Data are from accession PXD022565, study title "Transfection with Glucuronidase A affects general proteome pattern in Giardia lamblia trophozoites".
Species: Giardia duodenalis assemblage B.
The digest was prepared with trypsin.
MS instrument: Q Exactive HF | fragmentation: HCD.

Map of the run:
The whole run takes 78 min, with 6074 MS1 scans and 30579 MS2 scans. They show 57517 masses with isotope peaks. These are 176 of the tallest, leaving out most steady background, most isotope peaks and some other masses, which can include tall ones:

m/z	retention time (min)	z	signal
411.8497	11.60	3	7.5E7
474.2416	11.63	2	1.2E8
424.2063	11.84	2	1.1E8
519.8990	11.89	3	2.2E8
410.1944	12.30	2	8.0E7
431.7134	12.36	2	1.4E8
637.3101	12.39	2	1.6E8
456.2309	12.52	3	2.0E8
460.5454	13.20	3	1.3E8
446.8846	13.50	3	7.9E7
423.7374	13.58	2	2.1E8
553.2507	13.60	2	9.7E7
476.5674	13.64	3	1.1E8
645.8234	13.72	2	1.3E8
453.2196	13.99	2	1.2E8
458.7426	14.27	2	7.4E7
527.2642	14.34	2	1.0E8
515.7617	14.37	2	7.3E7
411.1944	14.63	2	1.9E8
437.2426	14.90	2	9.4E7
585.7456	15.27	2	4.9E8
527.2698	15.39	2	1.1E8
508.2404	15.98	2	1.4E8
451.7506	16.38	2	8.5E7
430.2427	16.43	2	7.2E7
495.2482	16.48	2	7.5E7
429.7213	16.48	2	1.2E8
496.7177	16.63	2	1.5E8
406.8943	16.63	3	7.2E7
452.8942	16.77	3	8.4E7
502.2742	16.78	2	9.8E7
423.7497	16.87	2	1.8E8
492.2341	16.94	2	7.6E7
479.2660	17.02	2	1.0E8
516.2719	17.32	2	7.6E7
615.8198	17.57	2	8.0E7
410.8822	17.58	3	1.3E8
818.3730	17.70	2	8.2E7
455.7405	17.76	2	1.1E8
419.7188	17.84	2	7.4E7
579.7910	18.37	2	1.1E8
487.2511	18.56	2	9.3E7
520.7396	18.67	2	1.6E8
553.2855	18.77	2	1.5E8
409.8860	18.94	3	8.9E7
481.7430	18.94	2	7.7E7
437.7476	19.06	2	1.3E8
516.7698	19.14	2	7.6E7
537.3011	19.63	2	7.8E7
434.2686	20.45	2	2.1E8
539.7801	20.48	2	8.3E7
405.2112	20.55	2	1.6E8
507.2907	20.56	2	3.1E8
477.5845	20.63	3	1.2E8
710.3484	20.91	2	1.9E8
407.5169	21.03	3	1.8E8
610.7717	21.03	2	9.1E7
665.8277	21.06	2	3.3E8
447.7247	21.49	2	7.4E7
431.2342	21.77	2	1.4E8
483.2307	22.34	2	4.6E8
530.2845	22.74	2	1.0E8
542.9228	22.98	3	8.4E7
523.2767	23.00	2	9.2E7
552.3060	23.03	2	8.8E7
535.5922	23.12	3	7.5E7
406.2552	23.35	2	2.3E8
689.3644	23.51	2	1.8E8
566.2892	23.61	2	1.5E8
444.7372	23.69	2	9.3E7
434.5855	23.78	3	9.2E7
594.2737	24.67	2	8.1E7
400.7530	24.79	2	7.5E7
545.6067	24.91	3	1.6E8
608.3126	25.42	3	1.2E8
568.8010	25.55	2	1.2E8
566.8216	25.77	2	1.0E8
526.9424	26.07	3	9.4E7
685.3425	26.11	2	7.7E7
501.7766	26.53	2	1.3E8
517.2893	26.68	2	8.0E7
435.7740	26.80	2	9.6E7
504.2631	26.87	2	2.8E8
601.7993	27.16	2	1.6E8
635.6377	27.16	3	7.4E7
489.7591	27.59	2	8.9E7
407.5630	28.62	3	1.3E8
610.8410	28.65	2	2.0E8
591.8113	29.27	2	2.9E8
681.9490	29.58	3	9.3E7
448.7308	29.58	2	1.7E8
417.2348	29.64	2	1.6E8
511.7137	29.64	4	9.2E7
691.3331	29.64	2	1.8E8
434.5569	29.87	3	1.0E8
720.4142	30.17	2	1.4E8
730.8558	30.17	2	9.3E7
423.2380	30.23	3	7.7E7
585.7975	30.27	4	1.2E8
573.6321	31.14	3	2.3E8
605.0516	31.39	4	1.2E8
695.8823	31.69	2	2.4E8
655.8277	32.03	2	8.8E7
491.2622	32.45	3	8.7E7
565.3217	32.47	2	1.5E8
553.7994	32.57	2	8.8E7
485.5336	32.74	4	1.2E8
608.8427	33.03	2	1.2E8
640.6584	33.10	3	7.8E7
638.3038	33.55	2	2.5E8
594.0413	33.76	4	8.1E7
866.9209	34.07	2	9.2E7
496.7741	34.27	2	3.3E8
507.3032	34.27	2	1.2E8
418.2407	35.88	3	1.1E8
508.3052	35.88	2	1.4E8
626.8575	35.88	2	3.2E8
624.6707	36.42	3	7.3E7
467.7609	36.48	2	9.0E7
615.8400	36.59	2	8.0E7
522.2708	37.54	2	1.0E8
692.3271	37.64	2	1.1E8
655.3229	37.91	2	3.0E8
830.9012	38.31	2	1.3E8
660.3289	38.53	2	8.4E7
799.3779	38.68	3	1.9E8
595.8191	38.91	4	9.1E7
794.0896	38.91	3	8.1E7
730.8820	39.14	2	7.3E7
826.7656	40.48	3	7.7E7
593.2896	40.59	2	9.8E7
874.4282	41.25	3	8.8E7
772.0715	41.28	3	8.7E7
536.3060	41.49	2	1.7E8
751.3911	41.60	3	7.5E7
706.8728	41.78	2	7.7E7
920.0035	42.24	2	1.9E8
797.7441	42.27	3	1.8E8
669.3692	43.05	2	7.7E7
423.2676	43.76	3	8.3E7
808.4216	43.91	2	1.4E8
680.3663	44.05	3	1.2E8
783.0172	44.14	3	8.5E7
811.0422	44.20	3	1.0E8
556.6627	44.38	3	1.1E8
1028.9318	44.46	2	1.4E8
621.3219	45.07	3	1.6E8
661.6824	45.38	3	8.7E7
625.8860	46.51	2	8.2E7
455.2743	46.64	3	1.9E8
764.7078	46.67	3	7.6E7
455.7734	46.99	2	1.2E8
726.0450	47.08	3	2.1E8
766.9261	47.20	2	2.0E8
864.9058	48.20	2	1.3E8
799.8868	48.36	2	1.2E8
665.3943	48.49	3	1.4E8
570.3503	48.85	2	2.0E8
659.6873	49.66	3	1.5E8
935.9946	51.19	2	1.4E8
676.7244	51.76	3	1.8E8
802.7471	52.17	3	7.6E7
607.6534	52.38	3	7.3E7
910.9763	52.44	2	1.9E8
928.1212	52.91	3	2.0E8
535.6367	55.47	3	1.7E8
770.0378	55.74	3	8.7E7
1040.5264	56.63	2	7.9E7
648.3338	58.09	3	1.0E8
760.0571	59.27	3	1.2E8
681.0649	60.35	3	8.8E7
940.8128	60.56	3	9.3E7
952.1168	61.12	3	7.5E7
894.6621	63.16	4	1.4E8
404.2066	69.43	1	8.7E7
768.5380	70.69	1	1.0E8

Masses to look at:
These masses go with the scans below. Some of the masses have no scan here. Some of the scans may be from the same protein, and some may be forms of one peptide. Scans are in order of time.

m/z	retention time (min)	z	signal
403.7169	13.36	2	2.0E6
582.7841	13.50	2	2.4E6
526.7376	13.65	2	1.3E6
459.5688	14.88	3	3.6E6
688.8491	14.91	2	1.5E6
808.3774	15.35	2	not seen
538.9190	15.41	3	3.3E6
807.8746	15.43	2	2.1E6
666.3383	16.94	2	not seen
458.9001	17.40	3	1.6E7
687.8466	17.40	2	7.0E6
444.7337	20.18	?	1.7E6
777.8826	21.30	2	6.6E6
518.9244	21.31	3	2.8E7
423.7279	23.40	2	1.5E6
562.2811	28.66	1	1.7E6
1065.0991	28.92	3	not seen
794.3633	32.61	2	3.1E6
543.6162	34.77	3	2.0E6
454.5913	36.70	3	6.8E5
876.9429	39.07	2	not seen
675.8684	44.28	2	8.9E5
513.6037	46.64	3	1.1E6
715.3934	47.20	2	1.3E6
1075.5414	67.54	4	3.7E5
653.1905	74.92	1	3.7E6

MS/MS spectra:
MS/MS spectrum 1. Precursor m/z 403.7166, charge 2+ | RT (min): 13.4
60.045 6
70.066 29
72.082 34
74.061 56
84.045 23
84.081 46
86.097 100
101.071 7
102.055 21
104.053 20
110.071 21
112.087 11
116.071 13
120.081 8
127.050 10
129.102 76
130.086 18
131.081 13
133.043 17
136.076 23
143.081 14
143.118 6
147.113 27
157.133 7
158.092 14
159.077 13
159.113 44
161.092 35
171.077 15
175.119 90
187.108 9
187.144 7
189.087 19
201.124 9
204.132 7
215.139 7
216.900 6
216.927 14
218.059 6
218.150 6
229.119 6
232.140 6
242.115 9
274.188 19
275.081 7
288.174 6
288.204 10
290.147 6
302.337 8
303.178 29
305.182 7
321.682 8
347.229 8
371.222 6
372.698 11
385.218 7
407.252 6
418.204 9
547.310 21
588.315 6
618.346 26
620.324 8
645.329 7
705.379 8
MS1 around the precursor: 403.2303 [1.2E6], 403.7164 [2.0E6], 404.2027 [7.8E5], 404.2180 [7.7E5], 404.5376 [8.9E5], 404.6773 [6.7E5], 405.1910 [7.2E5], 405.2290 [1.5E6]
Assigned peaks: y1 +K = 147.113 | y3 +SL = 347.229 | y5 +AE = 547.310 | y6 +A = 618.346 | y7 +S = 705.379 | b2 +TS = 189.087 | y1-H2O = 129.102 | y1-NH3 = 130.086 | b2-H2O = 171.077 | b3-H2O = 242.115 | a1 = 74.061 | a2 = 161.092 | imm S = 60.045 | imm E-H2O = 84.045 | imm K-NH3 = 84.081 | imm L/I = 86.097 | imm E = 102.055
Ranking: {"TSAAESLK": 0.99}

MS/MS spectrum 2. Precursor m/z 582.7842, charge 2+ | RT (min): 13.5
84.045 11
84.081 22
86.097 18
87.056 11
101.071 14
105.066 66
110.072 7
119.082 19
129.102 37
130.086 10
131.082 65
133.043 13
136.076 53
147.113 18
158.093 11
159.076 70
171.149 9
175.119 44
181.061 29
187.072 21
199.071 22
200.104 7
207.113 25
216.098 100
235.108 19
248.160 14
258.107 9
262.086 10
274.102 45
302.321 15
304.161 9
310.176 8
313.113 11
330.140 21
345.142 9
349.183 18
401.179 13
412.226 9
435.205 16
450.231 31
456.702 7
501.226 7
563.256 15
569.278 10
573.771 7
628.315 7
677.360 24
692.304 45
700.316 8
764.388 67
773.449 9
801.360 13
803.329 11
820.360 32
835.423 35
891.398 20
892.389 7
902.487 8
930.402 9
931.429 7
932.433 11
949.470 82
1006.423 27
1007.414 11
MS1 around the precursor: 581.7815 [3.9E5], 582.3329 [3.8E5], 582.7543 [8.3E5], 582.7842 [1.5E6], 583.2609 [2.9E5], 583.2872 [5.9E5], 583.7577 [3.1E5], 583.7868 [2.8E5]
Assigned peaks: y1 +R = 175.119 | y3 +SS = 349.183 | y4 +T = 450.231 | y6 +NL = 677.360 | y7 +S = 764.388 | y8 +A = 835.423 | y9 +N = 949.470 | b2 +SQ = 216.098 | b3 +N = 330.140 | b4 +A = 401.179 | y1-NH3 = 158.093 | b2-NH3 = 199.071 | b3-NH3 = 313.113 | imm Q-NH3 = 84.045 | imm L/I = 86.097 | imm N = 87.056 | imm Q = 101.071
Ranking: {"SQNASNLTSSR": 0.99}
Apparently also in the isolation window: SADAQEQMER (2+), giving b2 = 159.076 | b3 = 274.102 | y2 = 304.161 | b4 = 345.142 | y3 = 435.205 | y4 = 563.256 | y5 = 692.304 | y6 = 820.360 | y7 = 891.398 | y8 = 1006.423

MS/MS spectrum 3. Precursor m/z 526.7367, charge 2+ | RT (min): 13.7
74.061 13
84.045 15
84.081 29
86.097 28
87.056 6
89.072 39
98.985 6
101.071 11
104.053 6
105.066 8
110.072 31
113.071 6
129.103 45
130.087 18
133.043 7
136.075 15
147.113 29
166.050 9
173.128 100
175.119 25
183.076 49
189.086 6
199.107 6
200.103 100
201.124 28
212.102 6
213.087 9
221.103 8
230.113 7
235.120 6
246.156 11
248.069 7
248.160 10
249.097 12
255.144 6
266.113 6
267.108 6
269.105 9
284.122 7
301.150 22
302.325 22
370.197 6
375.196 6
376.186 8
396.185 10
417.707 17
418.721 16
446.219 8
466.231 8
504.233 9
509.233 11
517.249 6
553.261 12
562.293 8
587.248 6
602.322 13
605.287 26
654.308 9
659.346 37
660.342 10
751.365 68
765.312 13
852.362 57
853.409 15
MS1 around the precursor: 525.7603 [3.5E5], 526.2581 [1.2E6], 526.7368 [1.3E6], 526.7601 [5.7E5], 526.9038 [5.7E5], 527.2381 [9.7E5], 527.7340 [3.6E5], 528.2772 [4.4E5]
Assigned peaks: y1 +R = 175.119 | y2 +A = 246.156 | y3 +E = 375.196 | y4 +E = 504.233 | y5 +T = 605.287 | y6 +C[Carbamidomethyl] = 765.312 | y7 +S = 852.362 | b2 +SL = 201.124 | a2 = 173.128 | imm T = 74.061 | imm E-H2O = 84.045 | imm L/I = 86.097 | imm C(cam) = 133.043
Ranking: {"SLSC[Carbamidomethyl]TEEAR": 0.99}

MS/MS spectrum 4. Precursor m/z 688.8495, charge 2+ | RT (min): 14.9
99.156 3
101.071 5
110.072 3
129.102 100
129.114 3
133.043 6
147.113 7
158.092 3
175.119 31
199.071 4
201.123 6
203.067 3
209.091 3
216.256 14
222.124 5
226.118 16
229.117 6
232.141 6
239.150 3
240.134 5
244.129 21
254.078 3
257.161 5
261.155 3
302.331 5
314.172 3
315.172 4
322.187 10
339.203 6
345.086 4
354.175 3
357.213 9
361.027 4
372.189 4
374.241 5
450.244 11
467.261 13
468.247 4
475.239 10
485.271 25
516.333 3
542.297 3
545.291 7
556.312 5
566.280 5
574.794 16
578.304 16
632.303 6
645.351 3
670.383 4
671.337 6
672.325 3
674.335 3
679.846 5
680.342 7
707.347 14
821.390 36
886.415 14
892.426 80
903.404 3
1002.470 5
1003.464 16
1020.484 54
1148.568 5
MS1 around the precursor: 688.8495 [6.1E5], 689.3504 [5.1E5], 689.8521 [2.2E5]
Assigned peaks: y1 +R = 175.119 | y2 +F = 322.187 | y3 +Q = 450.244 | y4 +Q = 578.304 | y5 +E = 707.347 | y5++ = 354.175 | y6 +N = 821.390 | y7 +A = 892.426 | y8 +Q = 1020.484 | y9++ +K = 574.794 | y10++ +D = 632.303 | b2 +LD = 229.117 | b3 +K = 357.213 | b4 +Q = 485.271 | b5 +A = 556.312 | y1-NH3 = 158.092 | y8-H2O = 1002.470 | y8-NH3 = 1003.464 | y9-NH3++ = 566.280 | b3-H2O = 339.203 | b4-H2O = 467.261 | b4-NH3 = 468.247 | a2 = 201.123 | parent-H2O++ = 679.846 | parent-NH3++ = 680.342 | internal DK = 244.129 | internal KQ = 257.161 | internal DKQ = 372.189 | imm Q = 101.071 | imm R = 129.114
Ranking: {"LDKQANEQQFR": 0.99}

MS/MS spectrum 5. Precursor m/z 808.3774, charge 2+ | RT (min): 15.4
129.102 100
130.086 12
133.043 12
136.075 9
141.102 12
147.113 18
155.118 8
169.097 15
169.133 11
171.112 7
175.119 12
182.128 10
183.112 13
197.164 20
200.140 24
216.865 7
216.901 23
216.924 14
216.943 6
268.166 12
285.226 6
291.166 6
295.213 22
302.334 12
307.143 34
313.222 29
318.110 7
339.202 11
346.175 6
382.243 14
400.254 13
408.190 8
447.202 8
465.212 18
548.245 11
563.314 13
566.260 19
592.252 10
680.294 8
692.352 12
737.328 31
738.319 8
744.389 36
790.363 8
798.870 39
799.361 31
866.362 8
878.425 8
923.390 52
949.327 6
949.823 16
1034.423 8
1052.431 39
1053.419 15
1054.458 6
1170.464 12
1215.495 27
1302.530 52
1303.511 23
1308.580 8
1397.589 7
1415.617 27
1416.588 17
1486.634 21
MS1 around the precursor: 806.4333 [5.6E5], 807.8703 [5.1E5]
Assigned peaks: y1 +K = 147.113 | y2 +C[Carbamidomethyl] = 307.143 | y3 +T = 408.190 | y4 +G = 465.212 | y5 +T = 566.260 | y6 +N = 680.294 | y7 +G = 737.328 | y8 +E = 866.362 | y9 +G = 923.390 | y10 +E = 1052.431 | y11 +Y = 1215.495 | y12 +S = 1302.530 | y13 +L = 1415.617 | y14 +A = 1486.634 | b2 +KA = 200.140 | b3 +L = 313.222 | b4 +S = 400.254 | b5 +Y = 563.314 | b6 +E = 692.352 | b8 +GE = 878.425 | y1-H2O = 129.102 | y1-NH3 = 130.086 | y4-H2O = 447.202 | y5-H2O = 548.245 | y10-H2O = 1034.423 | y13-H2O = 1397.589 | b2-H2O = 182.128 | b2-NH3 = 183.112 | b3-H2O = 295.213 | b4-H2O = 382.243 | a3 = 285.226 | parent-H2O++ = 798.870 | parent-NH3++ = 799.361 | imm C(cam) = 133.043 | imm Y = 136.075
Ranking: {"KALSYEGEGNTGTC[Carbamidomethyl]K selected as M+1": 0.99}

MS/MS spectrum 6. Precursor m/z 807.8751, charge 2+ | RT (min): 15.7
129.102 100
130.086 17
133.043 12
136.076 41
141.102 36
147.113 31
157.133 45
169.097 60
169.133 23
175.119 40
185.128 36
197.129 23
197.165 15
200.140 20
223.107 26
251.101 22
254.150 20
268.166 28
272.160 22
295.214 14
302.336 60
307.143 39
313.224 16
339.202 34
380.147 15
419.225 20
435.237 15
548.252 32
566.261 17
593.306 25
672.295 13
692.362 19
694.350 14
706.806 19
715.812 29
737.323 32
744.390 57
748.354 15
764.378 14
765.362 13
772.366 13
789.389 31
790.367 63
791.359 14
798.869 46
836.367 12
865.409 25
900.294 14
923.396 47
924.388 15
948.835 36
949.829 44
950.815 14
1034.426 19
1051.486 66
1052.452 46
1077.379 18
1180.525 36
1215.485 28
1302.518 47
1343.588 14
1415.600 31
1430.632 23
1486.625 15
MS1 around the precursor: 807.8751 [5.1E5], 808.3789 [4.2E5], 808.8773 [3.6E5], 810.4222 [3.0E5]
Assigned peaks: y1 +K = 147.113 | y2 +C[Carbamidomethyl] = 307.143 | y5 +TGT = 566.261 | y7 +GN = 737.323 | y9 +GE = 923.396 | y10 +E = 1052.452 | y11 +Y = 1215.485 | y12 +S = 1302.518 | y13 +L = 1415.600 | y14 +A = 1486.625 | b2 +KA = 200.140 | b3 +L = 313.224 | b6 +SYE = 692.362 | y1-H2O = 129.102 | y1-NH3 = 130.086 | y5-H2O = 548.252 | y10-H2O = 1034.426 | b3-H2O = 295.214 | parent-H2O++ = 798.869 | internal ALS-H2O = 254.150 | internal ALS = 272.160 | internal SYE = 380.147 | imm C(cam) = 133.043 | imm Y = 136.076
Ranking: {"KALSYEGEGNTGTC[Carbamidomethyl]K": 0.99}

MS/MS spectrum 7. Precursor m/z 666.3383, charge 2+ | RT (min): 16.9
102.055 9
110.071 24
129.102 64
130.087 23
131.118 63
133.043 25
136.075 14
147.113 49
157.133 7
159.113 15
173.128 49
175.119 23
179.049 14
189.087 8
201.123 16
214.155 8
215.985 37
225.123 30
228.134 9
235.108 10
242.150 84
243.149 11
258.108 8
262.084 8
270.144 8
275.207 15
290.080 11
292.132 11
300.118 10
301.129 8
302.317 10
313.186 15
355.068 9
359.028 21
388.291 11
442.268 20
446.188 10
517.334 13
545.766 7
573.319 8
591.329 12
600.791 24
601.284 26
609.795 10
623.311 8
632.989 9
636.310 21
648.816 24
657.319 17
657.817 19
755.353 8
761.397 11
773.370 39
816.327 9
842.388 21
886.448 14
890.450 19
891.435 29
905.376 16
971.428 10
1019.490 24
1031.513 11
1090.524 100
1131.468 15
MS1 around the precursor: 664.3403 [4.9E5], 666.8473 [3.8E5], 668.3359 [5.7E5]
Assigned peaks: y1 +K = 147.113 | y2 +K = 275.207 | y3 +L = 388.291 | y4 +E = 517.334 | y6 +ED = 761.397 | y7 +E = 890.450 | y8 +E = 1019.490 | y9 +A = 1090.524 | y9++ = 545.766 | y10++ +Q = 609.795 | b2 +LQ = 242.150 | b3 +A = 313.186 | y1-H2O = 129.102 | y1-NH3 = 130.087 | y10-H2O++ = 600.791 | y10-NH3++ = 601.284 | b2-NH3 = 225.123 | a2 = 214.155 | parent-NH3++ = 657.817 | imm E = 102.055
Ranking: {"LQAEEEDELKK": 0.99}
Protein: Meiosis-specific nuclear structural protein 1 (QR46_3109, A0A132NS01)

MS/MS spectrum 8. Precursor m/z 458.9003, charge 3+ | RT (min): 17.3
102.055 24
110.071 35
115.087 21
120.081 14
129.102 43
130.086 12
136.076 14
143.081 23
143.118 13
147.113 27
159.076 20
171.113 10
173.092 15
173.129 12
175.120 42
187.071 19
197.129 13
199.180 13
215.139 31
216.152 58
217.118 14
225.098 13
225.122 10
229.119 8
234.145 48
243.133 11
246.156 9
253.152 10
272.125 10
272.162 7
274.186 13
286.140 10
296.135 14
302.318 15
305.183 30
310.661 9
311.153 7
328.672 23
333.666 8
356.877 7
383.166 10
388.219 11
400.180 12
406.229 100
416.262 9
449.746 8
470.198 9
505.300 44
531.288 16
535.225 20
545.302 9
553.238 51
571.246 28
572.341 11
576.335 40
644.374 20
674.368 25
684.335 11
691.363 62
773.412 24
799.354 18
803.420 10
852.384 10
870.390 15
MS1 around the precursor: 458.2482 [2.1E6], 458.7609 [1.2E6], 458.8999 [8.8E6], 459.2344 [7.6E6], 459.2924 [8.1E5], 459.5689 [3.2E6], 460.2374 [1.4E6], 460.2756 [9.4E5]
Assigned peaks: y1 +K = 147.113 | y2 +S = 234.145 | y3 +A = 305.183 | y4 +T = 406.229 | y5 +V = 505.300 | y5++ = 253.152 | y6 +A = 576.335 | y7 +D = 691.363 | b2 +TG = 159.076 | b3 +H = 296.135 | b4 +S = 383.166 | b5 +S = 470.198 | b6 +T = 571.246 | b7 +L = 684.335 | b8 +D = 799.354 | b8++ = 400.180 | b9 +A = 870.390 | y1-H2O = 129.102 | y1-NH3 = 130.086 | y2-NH3 = 217.118 | y4-H2O = 388.219 | b6-H2O = 553.238 | b7-H2O++ = 333.666 | b9-H2O = 852.384 | internal AV-CO = 143.118 | internal AV = 171.113 | internal TA = 173.092 | internal DA = 187.071 | internal TL-H2O = 197.129 | internal TL = 215.139 | internal HS = 225.098 | internal LD = 229.119 | internal AVT = 272.162 | internal DAV = 286.140 | imm H = 110.071
Ranking: {"TGHSSTLDAVTASK": 0.99}

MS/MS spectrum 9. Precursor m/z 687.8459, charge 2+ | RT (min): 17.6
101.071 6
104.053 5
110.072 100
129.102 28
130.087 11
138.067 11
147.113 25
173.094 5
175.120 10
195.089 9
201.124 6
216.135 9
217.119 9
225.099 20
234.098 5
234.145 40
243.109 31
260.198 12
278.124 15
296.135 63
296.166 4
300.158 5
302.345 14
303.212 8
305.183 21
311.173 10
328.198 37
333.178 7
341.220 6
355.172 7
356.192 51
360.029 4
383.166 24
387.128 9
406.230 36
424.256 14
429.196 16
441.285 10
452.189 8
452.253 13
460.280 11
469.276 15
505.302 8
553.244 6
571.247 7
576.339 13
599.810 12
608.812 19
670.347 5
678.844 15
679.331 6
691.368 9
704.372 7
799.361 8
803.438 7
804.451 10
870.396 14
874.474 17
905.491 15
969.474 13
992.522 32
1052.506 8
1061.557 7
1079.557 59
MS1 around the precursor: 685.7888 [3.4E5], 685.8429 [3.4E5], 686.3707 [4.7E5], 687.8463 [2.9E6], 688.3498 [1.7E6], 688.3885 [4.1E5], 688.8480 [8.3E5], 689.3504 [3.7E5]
Same neutral mass as scan 8, at another charge and at about the same time. Recurring here: scan 8's b9, y1, y2, y3, y4, y5, y6 and y7.
Assigned peaks: y1 +K = 147.113 | y2 +S = 234.145 | y3 +A = 305.183 | y4 +T = 406.230 | y5 +V = 505.302 | y6 +A = 576.339 | y7 +D = 691.368 | y8 +L = 804.451 | y9 +T = 905.491 | y10 +S = 992.522 | y11 +S = 1079.557 | y12++ +H = 608.812 | b3 +TGH = 296.135 | b4 +S = 383.166 | b6 +ST = 571.247 | b8 +LD = 799.361 | b9 +A = 870.396 | b10 +V = 969.474 | y1-H2O = 129.102 | y1-NH3 = 130.087 | y2-H2O = 216.135 | y2-NH3 = 217.119 | y11-H2O = 1061.557 | y12-H2O++ = 599.810 | b3-H2O = 278.124 | b5-H2O = 452.189 | b6-H2O = 553.244 | b11-H2O = 1052.506 | a4 = 355.172 | parent-H2O++ = 678.844 | parent-NH3++ = 679.331 | internal TA = 173.094 | internal GH = 195.089 | internal VT = 201.124 | internal HS = 225.099 | internal LDA = 300.158 | imm H = 110.072
Ranking: {"TGHSSTLDAVTASK": 0.99}

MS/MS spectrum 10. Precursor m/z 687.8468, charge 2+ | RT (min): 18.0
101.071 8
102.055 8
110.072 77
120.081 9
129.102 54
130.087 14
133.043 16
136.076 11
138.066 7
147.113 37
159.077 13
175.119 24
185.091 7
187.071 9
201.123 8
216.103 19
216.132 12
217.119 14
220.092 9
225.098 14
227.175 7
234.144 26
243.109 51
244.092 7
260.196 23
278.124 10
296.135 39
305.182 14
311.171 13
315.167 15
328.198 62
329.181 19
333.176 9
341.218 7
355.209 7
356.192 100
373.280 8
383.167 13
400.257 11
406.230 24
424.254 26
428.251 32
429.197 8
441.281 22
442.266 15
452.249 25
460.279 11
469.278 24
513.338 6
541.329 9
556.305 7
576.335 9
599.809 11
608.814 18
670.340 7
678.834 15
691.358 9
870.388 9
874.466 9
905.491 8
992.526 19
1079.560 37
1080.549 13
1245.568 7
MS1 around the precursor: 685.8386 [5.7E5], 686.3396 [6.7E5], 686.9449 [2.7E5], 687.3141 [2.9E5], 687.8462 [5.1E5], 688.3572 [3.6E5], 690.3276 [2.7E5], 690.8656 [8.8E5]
The same neutral mass as scan 8, in a different charge state. Recurring here: that scan's b4, b9, y1, y2, y3, y4, y6 and y7.
Assigned peaks: y1 +K = 147.113 | y2 +S = 234.144 | y3 +A = 305.182 | y4 +T = 406.230 | y6 +AV = 576.335 | y7 +D = 691.358 | y9 +TL = 905.491 | y10 +S = 992.526 | y11 +S = 1079.560 | y12++ +H = 608.814 | b2 +TG = 159.077 | b3 +H = 296.135 | b4 +S = 383.167 | b9 = 870.388 | y1-H2O = 129.102 | y1-NH3 = 130.087 | y2-H2O = 216.132 | y2-NH3 = 217.119 | y12-H2O++ = 599.809 | b3-H2O = 278.124 | parent-H2O++ = 678.834 | imm H = 110.072
Ranking: {"TGHSSTLDAVTASK": 0.99}

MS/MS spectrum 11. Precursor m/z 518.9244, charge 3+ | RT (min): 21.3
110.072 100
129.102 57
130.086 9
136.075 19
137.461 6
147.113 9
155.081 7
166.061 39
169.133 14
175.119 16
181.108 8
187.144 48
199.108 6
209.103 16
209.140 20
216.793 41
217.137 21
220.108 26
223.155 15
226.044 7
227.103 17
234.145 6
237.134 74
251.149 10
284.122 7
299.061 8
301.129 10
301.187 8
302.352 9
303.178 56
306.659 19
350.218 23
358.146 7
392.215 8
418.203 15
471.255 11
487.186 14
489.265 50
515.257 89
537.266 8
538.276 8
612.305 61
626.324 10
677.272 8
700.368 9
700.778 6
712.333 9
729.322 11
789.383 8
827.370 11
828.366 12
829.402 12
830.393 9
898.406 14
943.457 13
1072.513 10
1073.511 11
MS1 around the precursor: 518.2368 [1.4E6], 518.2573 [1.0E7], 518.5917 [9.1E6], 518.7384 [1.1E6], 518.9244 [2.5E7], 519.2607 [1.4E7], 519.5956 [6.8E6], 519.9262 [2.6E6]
Assigned peaks: y1 +R = 175.119 | y3 +AG = 303.178 | y4 +D = 418.203 | y5 +P = 515.257 | y6 +P = 612.305 | y6++ = 306.659 | b6 = 700.368 | b7 +E = 829.402 | b8 +N = 943.457 | a2 = 187.144 | internal PDA = 284.122 | internal PEM = 358.146 | internal PEME = 487.186
Ranking: {"TLKPEMENPPDAGR": 0.99}
Apparently also in the isolation window: VHIMGPEYHPGTSK (3+), giving y1 = 147.113 | y2 = 234.145 | b2 = 237.134 | b3 = 350.218 | y4 = 392.215 | y5 = 489.265 | y6 = 626.324 | y10 = 1072.513

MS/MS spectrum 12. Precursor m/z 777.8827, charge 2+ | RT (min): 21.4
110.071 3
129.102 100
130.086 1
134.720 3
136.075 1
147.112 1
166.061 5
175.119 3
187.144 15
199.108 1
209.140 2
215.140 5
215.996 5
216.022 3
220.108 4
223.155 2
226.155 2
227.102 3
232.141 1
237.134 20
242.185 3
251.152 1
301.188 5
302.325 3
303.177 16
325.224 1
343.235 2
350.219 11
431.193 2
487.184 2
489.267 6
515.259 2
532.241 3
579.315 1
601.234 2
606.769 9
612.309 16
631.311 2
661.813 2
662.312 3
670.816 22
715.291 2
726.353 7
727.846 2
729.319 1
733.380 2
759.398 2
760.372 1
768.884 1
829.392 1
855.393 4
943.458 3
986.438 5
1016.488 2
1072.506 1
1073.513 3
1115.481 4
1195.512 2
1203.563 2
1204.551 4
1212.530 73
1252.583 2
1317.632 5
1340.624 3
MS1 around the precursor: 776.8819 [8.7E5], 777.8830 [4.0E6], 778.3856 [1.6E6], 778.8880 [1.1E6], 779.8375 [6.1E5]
The same neutral mass as scan 11, in a different charge state and at about the same time. Recurring here: scan 11's b8, y1, y3, y5 and y6.
Assigned peaks: y1 +R = 175.119 | y2 +G = 232.141 | y3 +A = 303.177 | y5 +PD = 515.259 | y6 +P = 612.309 | y7 +N = 726.353 | y8 +E = 855.393 | y9 +M = 986.438 | y10 +E = 1115.481 | y11 +P = 1212.530 | y11++ = 606.769 | y12 +K = 1340.624 | y12++ = 670.816 | b2 +TL = 215.140 | b3 +K = 343.235 | b8 = 943.458 | b11 +PPD = 1252.583 | b12++ +A = 662.312 | y11-NH3 = 1195.512 | y12-H2O++ = 661.813 | b3-H2O = 325.224 | a2 = 187.144 | parent-H2O++ = 768.884 | internal PE-CO = 199.108 | internal KP = 226.155 | internal PE = 227.102 | internal LK = 242.185 | internal PEME = 487.184
Ranking: {"TLKPEMENPPDAGR": 0.99}

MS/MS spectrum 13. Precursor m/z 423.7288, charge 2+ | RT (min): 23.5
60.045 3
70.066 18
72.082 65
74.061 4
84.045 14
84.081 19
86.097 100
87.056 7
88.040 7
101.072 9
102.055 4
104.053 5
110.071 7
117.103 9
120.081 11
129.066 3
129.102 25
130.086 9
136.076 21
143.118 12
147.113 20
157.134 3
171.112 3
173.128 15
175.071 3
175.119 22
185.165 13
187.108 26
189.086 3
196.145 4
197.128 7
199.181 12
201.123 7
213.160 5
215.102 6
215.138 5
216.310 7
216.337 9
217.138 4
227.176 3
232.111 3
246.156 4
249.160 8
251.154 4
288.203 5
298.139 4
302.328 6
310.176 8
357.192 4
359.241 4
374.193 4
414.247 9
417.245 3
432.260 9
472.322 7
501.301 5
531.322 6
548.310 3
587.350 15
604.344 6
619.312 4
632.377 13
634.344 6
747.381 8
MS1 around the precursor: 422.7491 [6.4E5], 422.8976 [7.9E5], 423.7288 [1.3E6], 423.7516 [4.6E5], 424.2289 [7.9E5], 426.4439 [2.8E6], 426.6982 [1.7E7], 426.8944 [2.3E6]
Assigned peaks: y1 +R = 175.119 | y2 +A = 246.156 | y3 +L = 359.241 | y4 +I = 472.322 | y5 +D = 587.350 | y6 +C[Carbamidomethyl] = 747.381 | y6++ = 374.193 | a2 = 232.111 | imm V = 72.082 | imm L/I = 86.097 | imm D = 88.040
Ranking: {"VC[Carbamidomethyl]DILAR": 0.99}
Protein: Uncharacterized protein (QR46_4707, A0A132NMS6)

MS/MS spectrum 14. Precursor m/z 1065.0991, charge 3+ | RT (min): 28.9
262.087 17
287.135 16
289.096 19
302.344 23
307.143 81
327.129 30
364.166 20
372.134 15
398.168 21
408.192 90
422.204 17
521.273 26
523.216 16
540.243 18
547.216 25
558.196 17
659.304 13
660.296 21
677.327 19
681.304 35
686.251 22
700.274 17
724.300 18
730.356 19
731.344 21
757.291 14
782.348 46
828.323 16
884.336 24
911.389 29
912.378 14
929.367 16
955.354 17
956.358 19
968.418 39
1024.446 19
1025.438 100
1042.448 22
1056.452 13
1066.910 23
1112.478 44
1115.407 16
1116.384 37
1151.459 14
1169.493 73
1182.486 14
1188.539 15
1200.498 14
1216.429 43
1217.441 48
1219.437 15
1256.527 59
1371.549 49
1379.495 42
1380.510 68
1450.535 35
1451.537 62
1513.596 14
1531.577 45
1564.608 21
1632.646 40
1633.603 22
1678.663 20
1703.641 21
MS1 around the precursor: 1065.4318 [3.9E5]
Assigned peaks: y2 +C[Carbamidomethyl]K = 307.143 | y3 +T = 408.192 | y4 +L = 521.273 | y5 +C[Carbamidomethyl] = 681.304 | y6 +T = 782.348 | y7 +E = 911.389 | y8 +G = 968.418 | y9 +G = 1025.438 | y10 +S = 1112.478 | y11 +G = 1169.493 | y12 +S = 1256.527 | y13 +D = 1371.549 | y14 +C[Carbamidomethyl] = 1531.577 | y15 +T = 1632.646 | y16 +A = 1703.641 | y23++ = 1182.486 | b6 = 540.243 | b7 +C[Carbamidomethyl] = 700.274 | b8 +Q = 828.323 | b9 +T = 929.367 | b10 +L = 1042.448 | y14-H2O = 1513.596 | y14-H2O++ = 757.291 | y21-NH3++ = 1066.910 | b6-NH3 = 523.216 | b10-H2O = 1024.446 | internal TC[Carbamidomethyl] = 262.087 | internal GTAG = 287.135 | internal C[Carbamidomethyl]Q = 289.096 | internal PDN = 327.129 | internal APDN = 398.168 | internal PDNAC[Carbamidomethyl] = 558.196 | internal PDNAC[Carbamidomethyl]Q = 686.251
Ranking: {"AAPDNAC[Carbamidomethyl]QTLGTAGC[Carbamidomethyl]ATC[Carbamidomethyl]DSGSGGETC[Carbamidomethyl]LTC[Carbamidomethyl]K selected as M+2": 0.99}

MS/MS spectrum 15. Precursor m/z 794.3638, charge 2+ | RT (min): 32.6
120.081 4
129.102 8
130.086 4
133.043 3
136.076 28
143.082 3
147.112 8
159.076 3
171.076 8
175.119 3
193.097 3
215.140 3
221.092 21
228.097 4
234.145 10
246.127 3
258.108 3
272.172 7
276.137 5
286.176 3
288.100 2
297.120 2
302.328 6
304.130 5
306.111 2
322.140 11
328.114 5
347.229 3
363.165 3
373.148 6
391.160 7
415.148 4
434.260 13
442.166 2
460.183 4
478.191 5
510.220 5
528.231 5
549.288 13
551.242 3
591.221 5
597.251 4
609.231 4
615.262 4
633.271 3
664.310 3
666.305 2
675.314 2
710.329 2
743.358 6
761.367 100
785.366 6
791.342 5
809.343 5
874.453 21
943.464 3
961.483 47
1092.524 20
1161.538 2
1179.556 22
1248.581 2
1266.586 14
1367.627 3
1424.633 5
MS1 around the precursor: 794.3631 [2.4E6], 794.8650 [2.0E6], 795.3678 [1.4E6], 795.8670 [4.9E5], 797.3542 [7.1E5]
Assigned peaks: y1 +K = 147.112 | y2 +S = 234.145 | y3 +L = 347.229 | y4 +S = 434.260 | y5 +D = 549.288 | y6 +D = 664.310 | y7 +P = 761.367 | y8 +L = 874.453 | y9 +S = 961.483 | y10 +M = 1092.524 | y11 +S = 1179.556 | y12 +S = 1266.586 | y13 +T = 1367.627 | b2 +YG = 221.092 | b3 +T = 322.140 | y1-H2O = 129.102 | y1-NH3 = 130.086 | y7-H2O = 743.358 | y9-H2O = 943.464 | y11-H2O = 1161.538 | y12-H2O = 1248.581 | y13-H2O++ = 675.314 | b3-H2O = 304.130 | b4-H2O = 391.160 | b5-H2O = 478.191 | b6-H2O = 609.231 | b8-H2O = 809.343 | a2 = 193.097 | internal GT = 159.076 | internal SSM-H2O = 288.100 | internal SSM = 306.111 | internal PDD = 328.114 | internal PDDS = 415.148 | internal PDDSL = 528.231 | internal PDDSLS = 615.262 | imm Y = 136.076
Ranking: {"YGTSSMSLPDDSLSK": 0.99}

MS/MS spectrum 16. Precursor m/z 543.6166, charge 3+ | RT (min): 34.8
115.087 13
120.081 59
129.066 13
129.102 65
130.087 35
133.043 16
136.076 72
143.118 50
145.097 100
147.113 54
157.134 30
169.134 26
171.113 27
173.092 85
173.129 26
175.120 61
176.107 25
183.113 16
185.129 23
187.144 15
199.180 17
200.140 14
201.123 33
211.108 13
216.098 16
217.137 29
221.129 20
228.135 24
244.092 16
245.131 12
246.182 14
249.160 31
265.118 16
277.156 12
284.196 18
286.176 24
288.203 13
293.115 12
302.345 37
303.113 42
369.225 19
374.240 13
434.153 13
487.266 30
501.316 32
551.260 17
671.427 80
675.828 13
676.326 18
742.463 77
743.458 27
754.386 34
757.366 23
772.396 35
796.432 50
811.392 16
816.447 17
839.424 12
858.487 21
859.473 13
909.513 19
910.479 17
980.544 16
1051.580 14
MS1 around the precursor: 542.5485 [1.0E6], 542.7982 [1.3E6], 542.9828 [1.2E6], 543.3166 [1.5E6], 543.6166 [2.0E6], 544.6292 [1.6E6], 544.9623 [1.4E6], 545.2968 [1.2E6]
Assigned peaks: y1 +K = 147.113 | y2 +V = 246.182 | y8 = 796.432 | y9 +I = 909.513 | y10 +A = 980.544 | b2 +TA = 173.092 | b3 +L = 286.176 | y1-H2O = 129.102 | y1-NH3 = 130.087 | a2 = 145.097 | internal IGG = 228.135 | internal C[Carbamidomethyl]AA = 303.113 | internal MC[Carbamidomethyl]AA = 434.153 | imm C(cam) = 133.043
Ranking: {"TALMC[Carbamidomethyl]AAIGGHADIVK selected as M+1": 0.99}

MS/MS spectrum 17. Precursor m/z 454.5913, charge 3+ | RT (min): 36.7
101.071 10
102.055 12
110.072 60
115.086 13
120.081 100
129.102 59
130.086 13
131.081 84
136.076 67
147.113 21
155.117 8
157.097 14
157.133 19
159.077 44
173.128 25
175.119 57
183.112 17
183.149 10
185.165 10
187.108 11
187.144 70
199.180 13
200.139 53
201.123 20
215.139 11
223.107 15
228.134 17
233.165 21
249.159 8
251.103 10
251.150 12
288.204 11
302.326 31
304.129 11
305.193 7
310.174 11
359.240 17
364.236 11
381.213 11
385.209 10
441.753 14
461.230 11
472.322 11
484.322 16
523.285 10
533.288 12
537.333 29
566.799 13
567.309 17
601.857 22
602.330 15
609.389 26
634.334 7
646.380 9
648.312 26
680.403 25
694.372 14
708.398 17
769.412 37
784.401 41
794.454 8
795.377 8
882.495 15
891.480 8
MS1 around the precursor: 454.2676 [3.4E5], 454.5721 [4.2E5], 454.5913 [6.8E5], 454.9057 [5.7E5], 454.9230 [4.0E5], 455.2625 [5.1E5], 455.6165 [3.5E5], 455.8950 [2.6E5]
Assigned peaks: y1 +R = 175.119 | y6 = 784.401 | y7++ +H = 461.230 | b2 +TI = 215.139 | a2 = 187.144 | internal LLH = 364.236 | imm H = 110.072 | imm F = 120.081 | imm Y = 136.076
Ranking: {"TILLHPYTFTR": 0.70}

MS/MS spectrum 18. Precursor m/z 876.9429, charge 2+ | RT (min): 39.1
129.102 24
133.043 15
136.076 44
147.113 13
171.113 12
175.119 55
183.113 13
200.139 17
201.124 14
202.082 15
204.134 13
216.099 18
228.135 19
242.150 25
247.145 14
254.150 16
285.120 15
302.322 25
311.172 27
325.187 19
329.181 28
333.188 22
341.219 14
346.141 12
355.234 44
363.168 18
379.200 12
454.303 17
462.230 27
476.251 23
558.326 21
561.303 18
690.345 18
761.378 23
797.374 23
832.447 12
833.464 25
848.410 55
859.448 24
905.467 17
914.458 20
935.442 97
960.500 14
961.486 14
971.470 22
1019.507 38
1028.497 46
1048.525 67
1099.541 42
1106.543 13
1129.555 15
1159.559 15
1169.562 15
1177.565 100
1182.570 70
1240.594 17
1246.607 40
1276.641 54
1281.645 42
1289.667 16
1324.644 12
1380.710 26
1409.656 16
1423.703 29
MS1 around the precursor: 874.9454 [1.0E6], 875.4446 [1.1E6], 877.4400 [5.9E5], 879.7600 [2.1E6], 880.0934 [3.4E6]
Assigned peaks: y1 +R = 175.119 | y3 +TG = 333.188 | y4 +E = 462.230 | y5 +V = 561.303 | y6 +E = 690.345 | y7 +A = 761.378 | y8 +S = 848.410 | y9 +S = 935.442 | y10 +L = 1048.525 | y11 +E = 1177.565 | y12 +V = 1276.641 | y13 +F = 1423.703 | b2 +LS = 201.124 | b3 +Q = 329.181 | b4 +F = 476.251 | y11-H2O = 1159.559 | b2-H2O = 183.113 | b3-H2O = 311.172 | internal SQF = 363.168
Ranking: {"LSQFVELSSAEVETGR selected as M+1": 0.90}

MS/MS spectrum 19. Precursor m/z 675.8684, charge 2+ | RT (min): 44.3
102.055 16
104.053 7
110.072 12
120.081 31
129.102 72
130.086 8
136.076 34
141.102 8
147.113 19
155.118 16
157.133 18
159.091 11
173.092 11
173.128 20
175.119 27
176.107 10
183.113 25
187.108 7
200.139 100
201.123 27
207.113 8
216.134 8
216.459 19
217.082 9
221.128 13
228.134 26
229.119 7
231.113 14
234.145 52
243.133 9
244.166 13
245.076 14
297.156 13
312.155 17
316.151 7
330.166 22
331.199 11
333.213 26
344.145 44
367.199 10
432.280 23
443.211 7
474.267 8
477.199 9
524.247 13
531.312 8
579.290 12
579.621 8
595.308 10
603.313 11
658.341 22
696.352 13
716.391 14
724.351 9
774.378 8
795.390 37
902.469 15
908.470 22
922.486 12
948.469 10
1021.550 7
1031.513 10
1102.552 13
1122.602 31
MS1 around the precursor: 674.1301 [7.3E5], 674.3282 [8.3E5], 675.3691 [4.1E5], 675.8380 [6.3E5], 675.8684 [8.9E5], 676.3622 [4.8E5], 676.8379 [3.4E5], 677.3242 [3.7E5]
Assigned peaks: y1 +K = 147.113 | y2 +P = 244.166 | y3 +S = 331.199 | y5 +SL = 531.312 | y8 +DYL = 922.486 | y10 +SI = 1122.602 | b2 +NI = 228.134 | y1-H2O = 129.102 | y1-NH3 = 130.086 | b3-H2O = 297.156 | a2 = 200.139 | internal SID = 316.151 | imm Y = 136.076
Ranking: {"NISIDYLSLSPK selected as M+1": 0.98}
Protein: Uncharacterized protein (QR46_4707, A0A132NMS6)

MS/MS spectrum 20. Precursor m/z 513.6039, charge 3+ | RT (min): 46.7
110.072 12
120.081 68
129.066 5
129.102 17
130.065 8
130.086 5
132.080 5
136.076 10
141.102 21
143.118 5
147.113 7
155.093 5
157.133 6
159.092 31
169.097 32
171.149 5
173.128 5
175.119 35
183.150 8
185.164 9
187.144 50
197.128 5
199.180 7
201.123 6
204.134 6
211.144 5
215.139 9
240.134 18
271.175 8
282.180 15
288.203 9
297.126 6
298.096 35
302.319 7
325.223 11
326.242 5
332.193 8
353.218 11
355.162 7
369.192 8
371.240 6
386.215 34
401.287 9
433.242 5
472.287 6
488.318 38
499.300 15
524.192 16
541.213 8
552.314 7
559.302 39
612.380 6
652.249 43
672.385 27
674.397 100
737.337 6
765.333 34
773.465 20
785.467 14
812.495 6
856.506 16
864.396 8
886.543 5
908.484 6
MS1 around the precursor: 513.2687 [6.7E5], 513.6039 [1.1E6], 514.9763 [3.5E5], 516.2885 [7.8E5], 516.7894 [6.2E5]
Assigned peaks: y1 +R = 175.119 | y2 +I = 288.203 | y3 +I = 401.287 | y4 +S = 488.318 | y5 +W = 674.397 | y6 +V = 773.465 | y7 +L = 886.543 | b2 +HC[Carbamidomethyl] = 298.096 | b4 +PE = 524.192 | b5 +Q = 652.249 | b6 +L = 765.333 | b7 +V = 864.396 | y2-NH3 = 271.175 | a6 = 737.337 | internal SI-CO = 173.128 | internal SI = 201.123 | internal PEQ = 355.162 | imm H = 110.072 | imm W = 159.092
Ranking: {"HC[Carbamidomethyl]PEQLVWSIIR selected as M+1": 0.99}

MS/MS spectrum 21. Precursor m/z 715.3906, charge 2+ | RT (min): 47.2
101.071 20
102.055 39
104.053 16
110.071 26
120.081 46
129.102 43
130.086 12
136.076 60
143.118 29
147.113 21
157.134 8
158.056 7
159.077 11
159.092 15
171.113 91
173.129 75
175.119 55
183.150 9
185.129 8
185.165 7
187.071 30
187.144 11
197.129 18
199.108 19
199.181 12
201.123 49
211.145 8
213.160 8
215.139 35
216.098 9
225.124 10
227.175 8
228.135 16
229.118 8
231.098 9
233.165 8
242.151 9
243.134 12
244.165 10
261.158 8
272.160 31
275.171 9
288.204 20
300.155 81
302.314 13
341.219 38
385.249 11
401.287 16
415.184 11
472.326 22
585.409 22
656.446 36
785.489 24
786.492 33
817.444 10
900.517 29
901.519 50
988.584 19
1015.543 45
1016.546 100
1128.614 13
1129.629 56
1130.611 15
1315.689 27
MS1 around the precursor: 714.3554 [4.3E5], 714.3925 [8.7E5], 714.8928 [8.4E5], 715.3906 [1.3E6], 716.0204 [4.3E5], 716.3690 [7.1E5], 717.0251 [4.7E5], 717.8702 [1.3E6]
Assigned peaks: y1 +R = 175.119 | y2 +I = 288.204 | y3 +I = 401.287 | y4 +A = 472.326 | y5 +L = 585.409 | y6 +A = 656.446 | y7 +E = 785.489 | y8 +D = 900.517 | y9 +D = 1015.543 | b2 +LG = 171.113 | b3 +E = 300.155 | a2 = 143.118 | a3 = 272.160 | internal GELD = 415.184 | imm E = 102.055 | y7 iso1 = 786.492 | y8 iso1 = 901.519 | y9 iso1 = 1016.546
Ranking: {"LGELDDEALAIIR selected as M+2": 0.99}
Protein: Meiosis-specific nuclear structural protein 1 (QR46_3109, A0A132NS01)

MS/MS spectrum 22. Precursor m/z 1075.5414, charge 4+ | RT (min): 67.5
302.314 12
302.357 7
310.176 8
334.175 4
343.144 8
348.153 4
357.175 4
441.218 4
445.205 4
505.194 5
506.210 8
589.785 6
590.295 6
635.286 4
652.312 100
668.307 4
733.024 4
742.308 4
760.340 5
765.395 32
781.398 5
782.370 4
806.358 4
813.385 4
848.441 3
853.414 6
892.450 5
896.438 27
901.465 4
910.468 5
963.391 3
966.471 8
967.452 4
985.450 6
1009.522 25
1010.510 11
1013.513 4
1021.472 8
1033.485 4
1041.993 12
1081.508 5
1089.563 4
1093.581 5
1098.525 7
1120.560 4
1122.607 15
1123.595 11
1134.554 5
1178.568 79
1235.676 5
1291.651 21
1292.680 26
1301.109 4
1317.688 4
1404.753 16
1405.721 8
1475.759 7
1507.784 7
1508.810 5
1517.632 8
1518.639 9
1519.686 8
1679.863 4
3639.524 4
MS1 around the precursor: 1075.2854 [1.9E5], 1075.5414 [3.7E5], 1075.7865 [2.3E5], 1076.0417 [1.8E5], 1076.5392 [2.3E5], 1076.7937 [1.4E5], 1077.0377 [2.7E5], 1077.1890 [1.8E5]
Assigned peaks: -
Ranking: not identified

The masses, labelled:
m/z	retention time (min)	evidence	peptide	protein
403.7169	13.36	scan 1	TSAAESLK	-
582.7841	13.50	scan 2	SQNASNLTSSR	-
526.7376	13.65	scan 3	SLSC[Carbamidomethyl]TEEAR	-
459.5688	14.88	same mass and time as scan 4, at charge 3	LDKQANEQQFR	-
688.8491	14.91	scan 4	LDKQANEQQFR	-
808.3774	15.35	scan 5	KALSYEGEGNTGTC[Carbamidomethyl]K selected as M+1	-
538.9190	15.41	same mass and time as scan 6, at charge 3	KALSYEGEGNTGTC[Carbamidomethyl]K	-
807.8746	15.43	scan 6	KALSYEGEGNTGTC[Carbamidomethyl]K	-
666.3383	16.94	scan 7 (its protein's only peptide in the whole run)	LQAEEEDELKK	Meiosis-specific nuclear structural protein 1 (A0A132NS01) (rests on one peptide)
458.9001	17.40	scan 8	TGHSSTLDAVTASK	-
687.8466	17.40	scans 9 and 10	TGHSSTLDAVTASK	-
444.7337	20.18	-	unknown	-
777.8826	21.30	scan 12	TLKPEMENPPDAGR	-
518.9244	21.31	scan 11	TLKPEMENPPDAGR	-
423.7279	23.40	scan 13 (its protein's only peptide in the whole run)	VC[Carbamidomethyl]DILAR	Uncharacterized protein (A0A132NMS6) (rests on one peptide)
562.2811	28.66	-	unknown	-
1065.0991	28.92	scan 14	AAPDNAC[Carbamidomethyl]QTLGTAGC[Carbamidomethyl]ATC[Carbamidomethyl]DSGSGGETC[Carbamidomethyl]LTC[Carbamidomethyl]K selected as M+2	-
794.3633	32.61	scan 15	YGTSSMSLPDDSLSK	-
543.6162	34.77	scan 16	TALMC[Carbamidomethyl]AAIGGHADIVK selected as M+1	-
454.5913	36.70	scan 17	TILLHPYTFTR (uncertain)	-
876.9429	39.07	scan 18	LSQFVELSSAEVETGR selected as M+1	-
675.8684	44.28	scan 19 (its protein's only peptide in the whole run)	NISIDYLSLSPK selected as M+1	Uncharacterized protein (A0A132NMS6) (rests on one peptide)
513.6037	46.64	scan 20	HC[Carbamidomethyl]PEQLVWSIIR selected as M+1	-
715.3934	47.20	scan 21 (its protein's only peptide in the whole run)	LGELDDEALAIIR selected as M+2	Meiosis-specific nuclear structural protein 1 (A0A132NS01) (rests on one peptide)
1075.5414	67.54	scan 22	unknown	-
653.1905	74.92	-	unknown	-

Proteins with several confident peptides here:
- Scans 7 and 21: 2 peptides of Meiosis-specific nuclear structural protein 1 (QR46_3109, A0A132NS01). These scans cover residues 330-340 and 433-445 of its 538 residues.
- Scans 13 and 19: 2 peptides of Uncharacterized protein (QR46_4707, A0A132NMS6). These scans cover residues 46-57 and 138-144 of its 214 residues.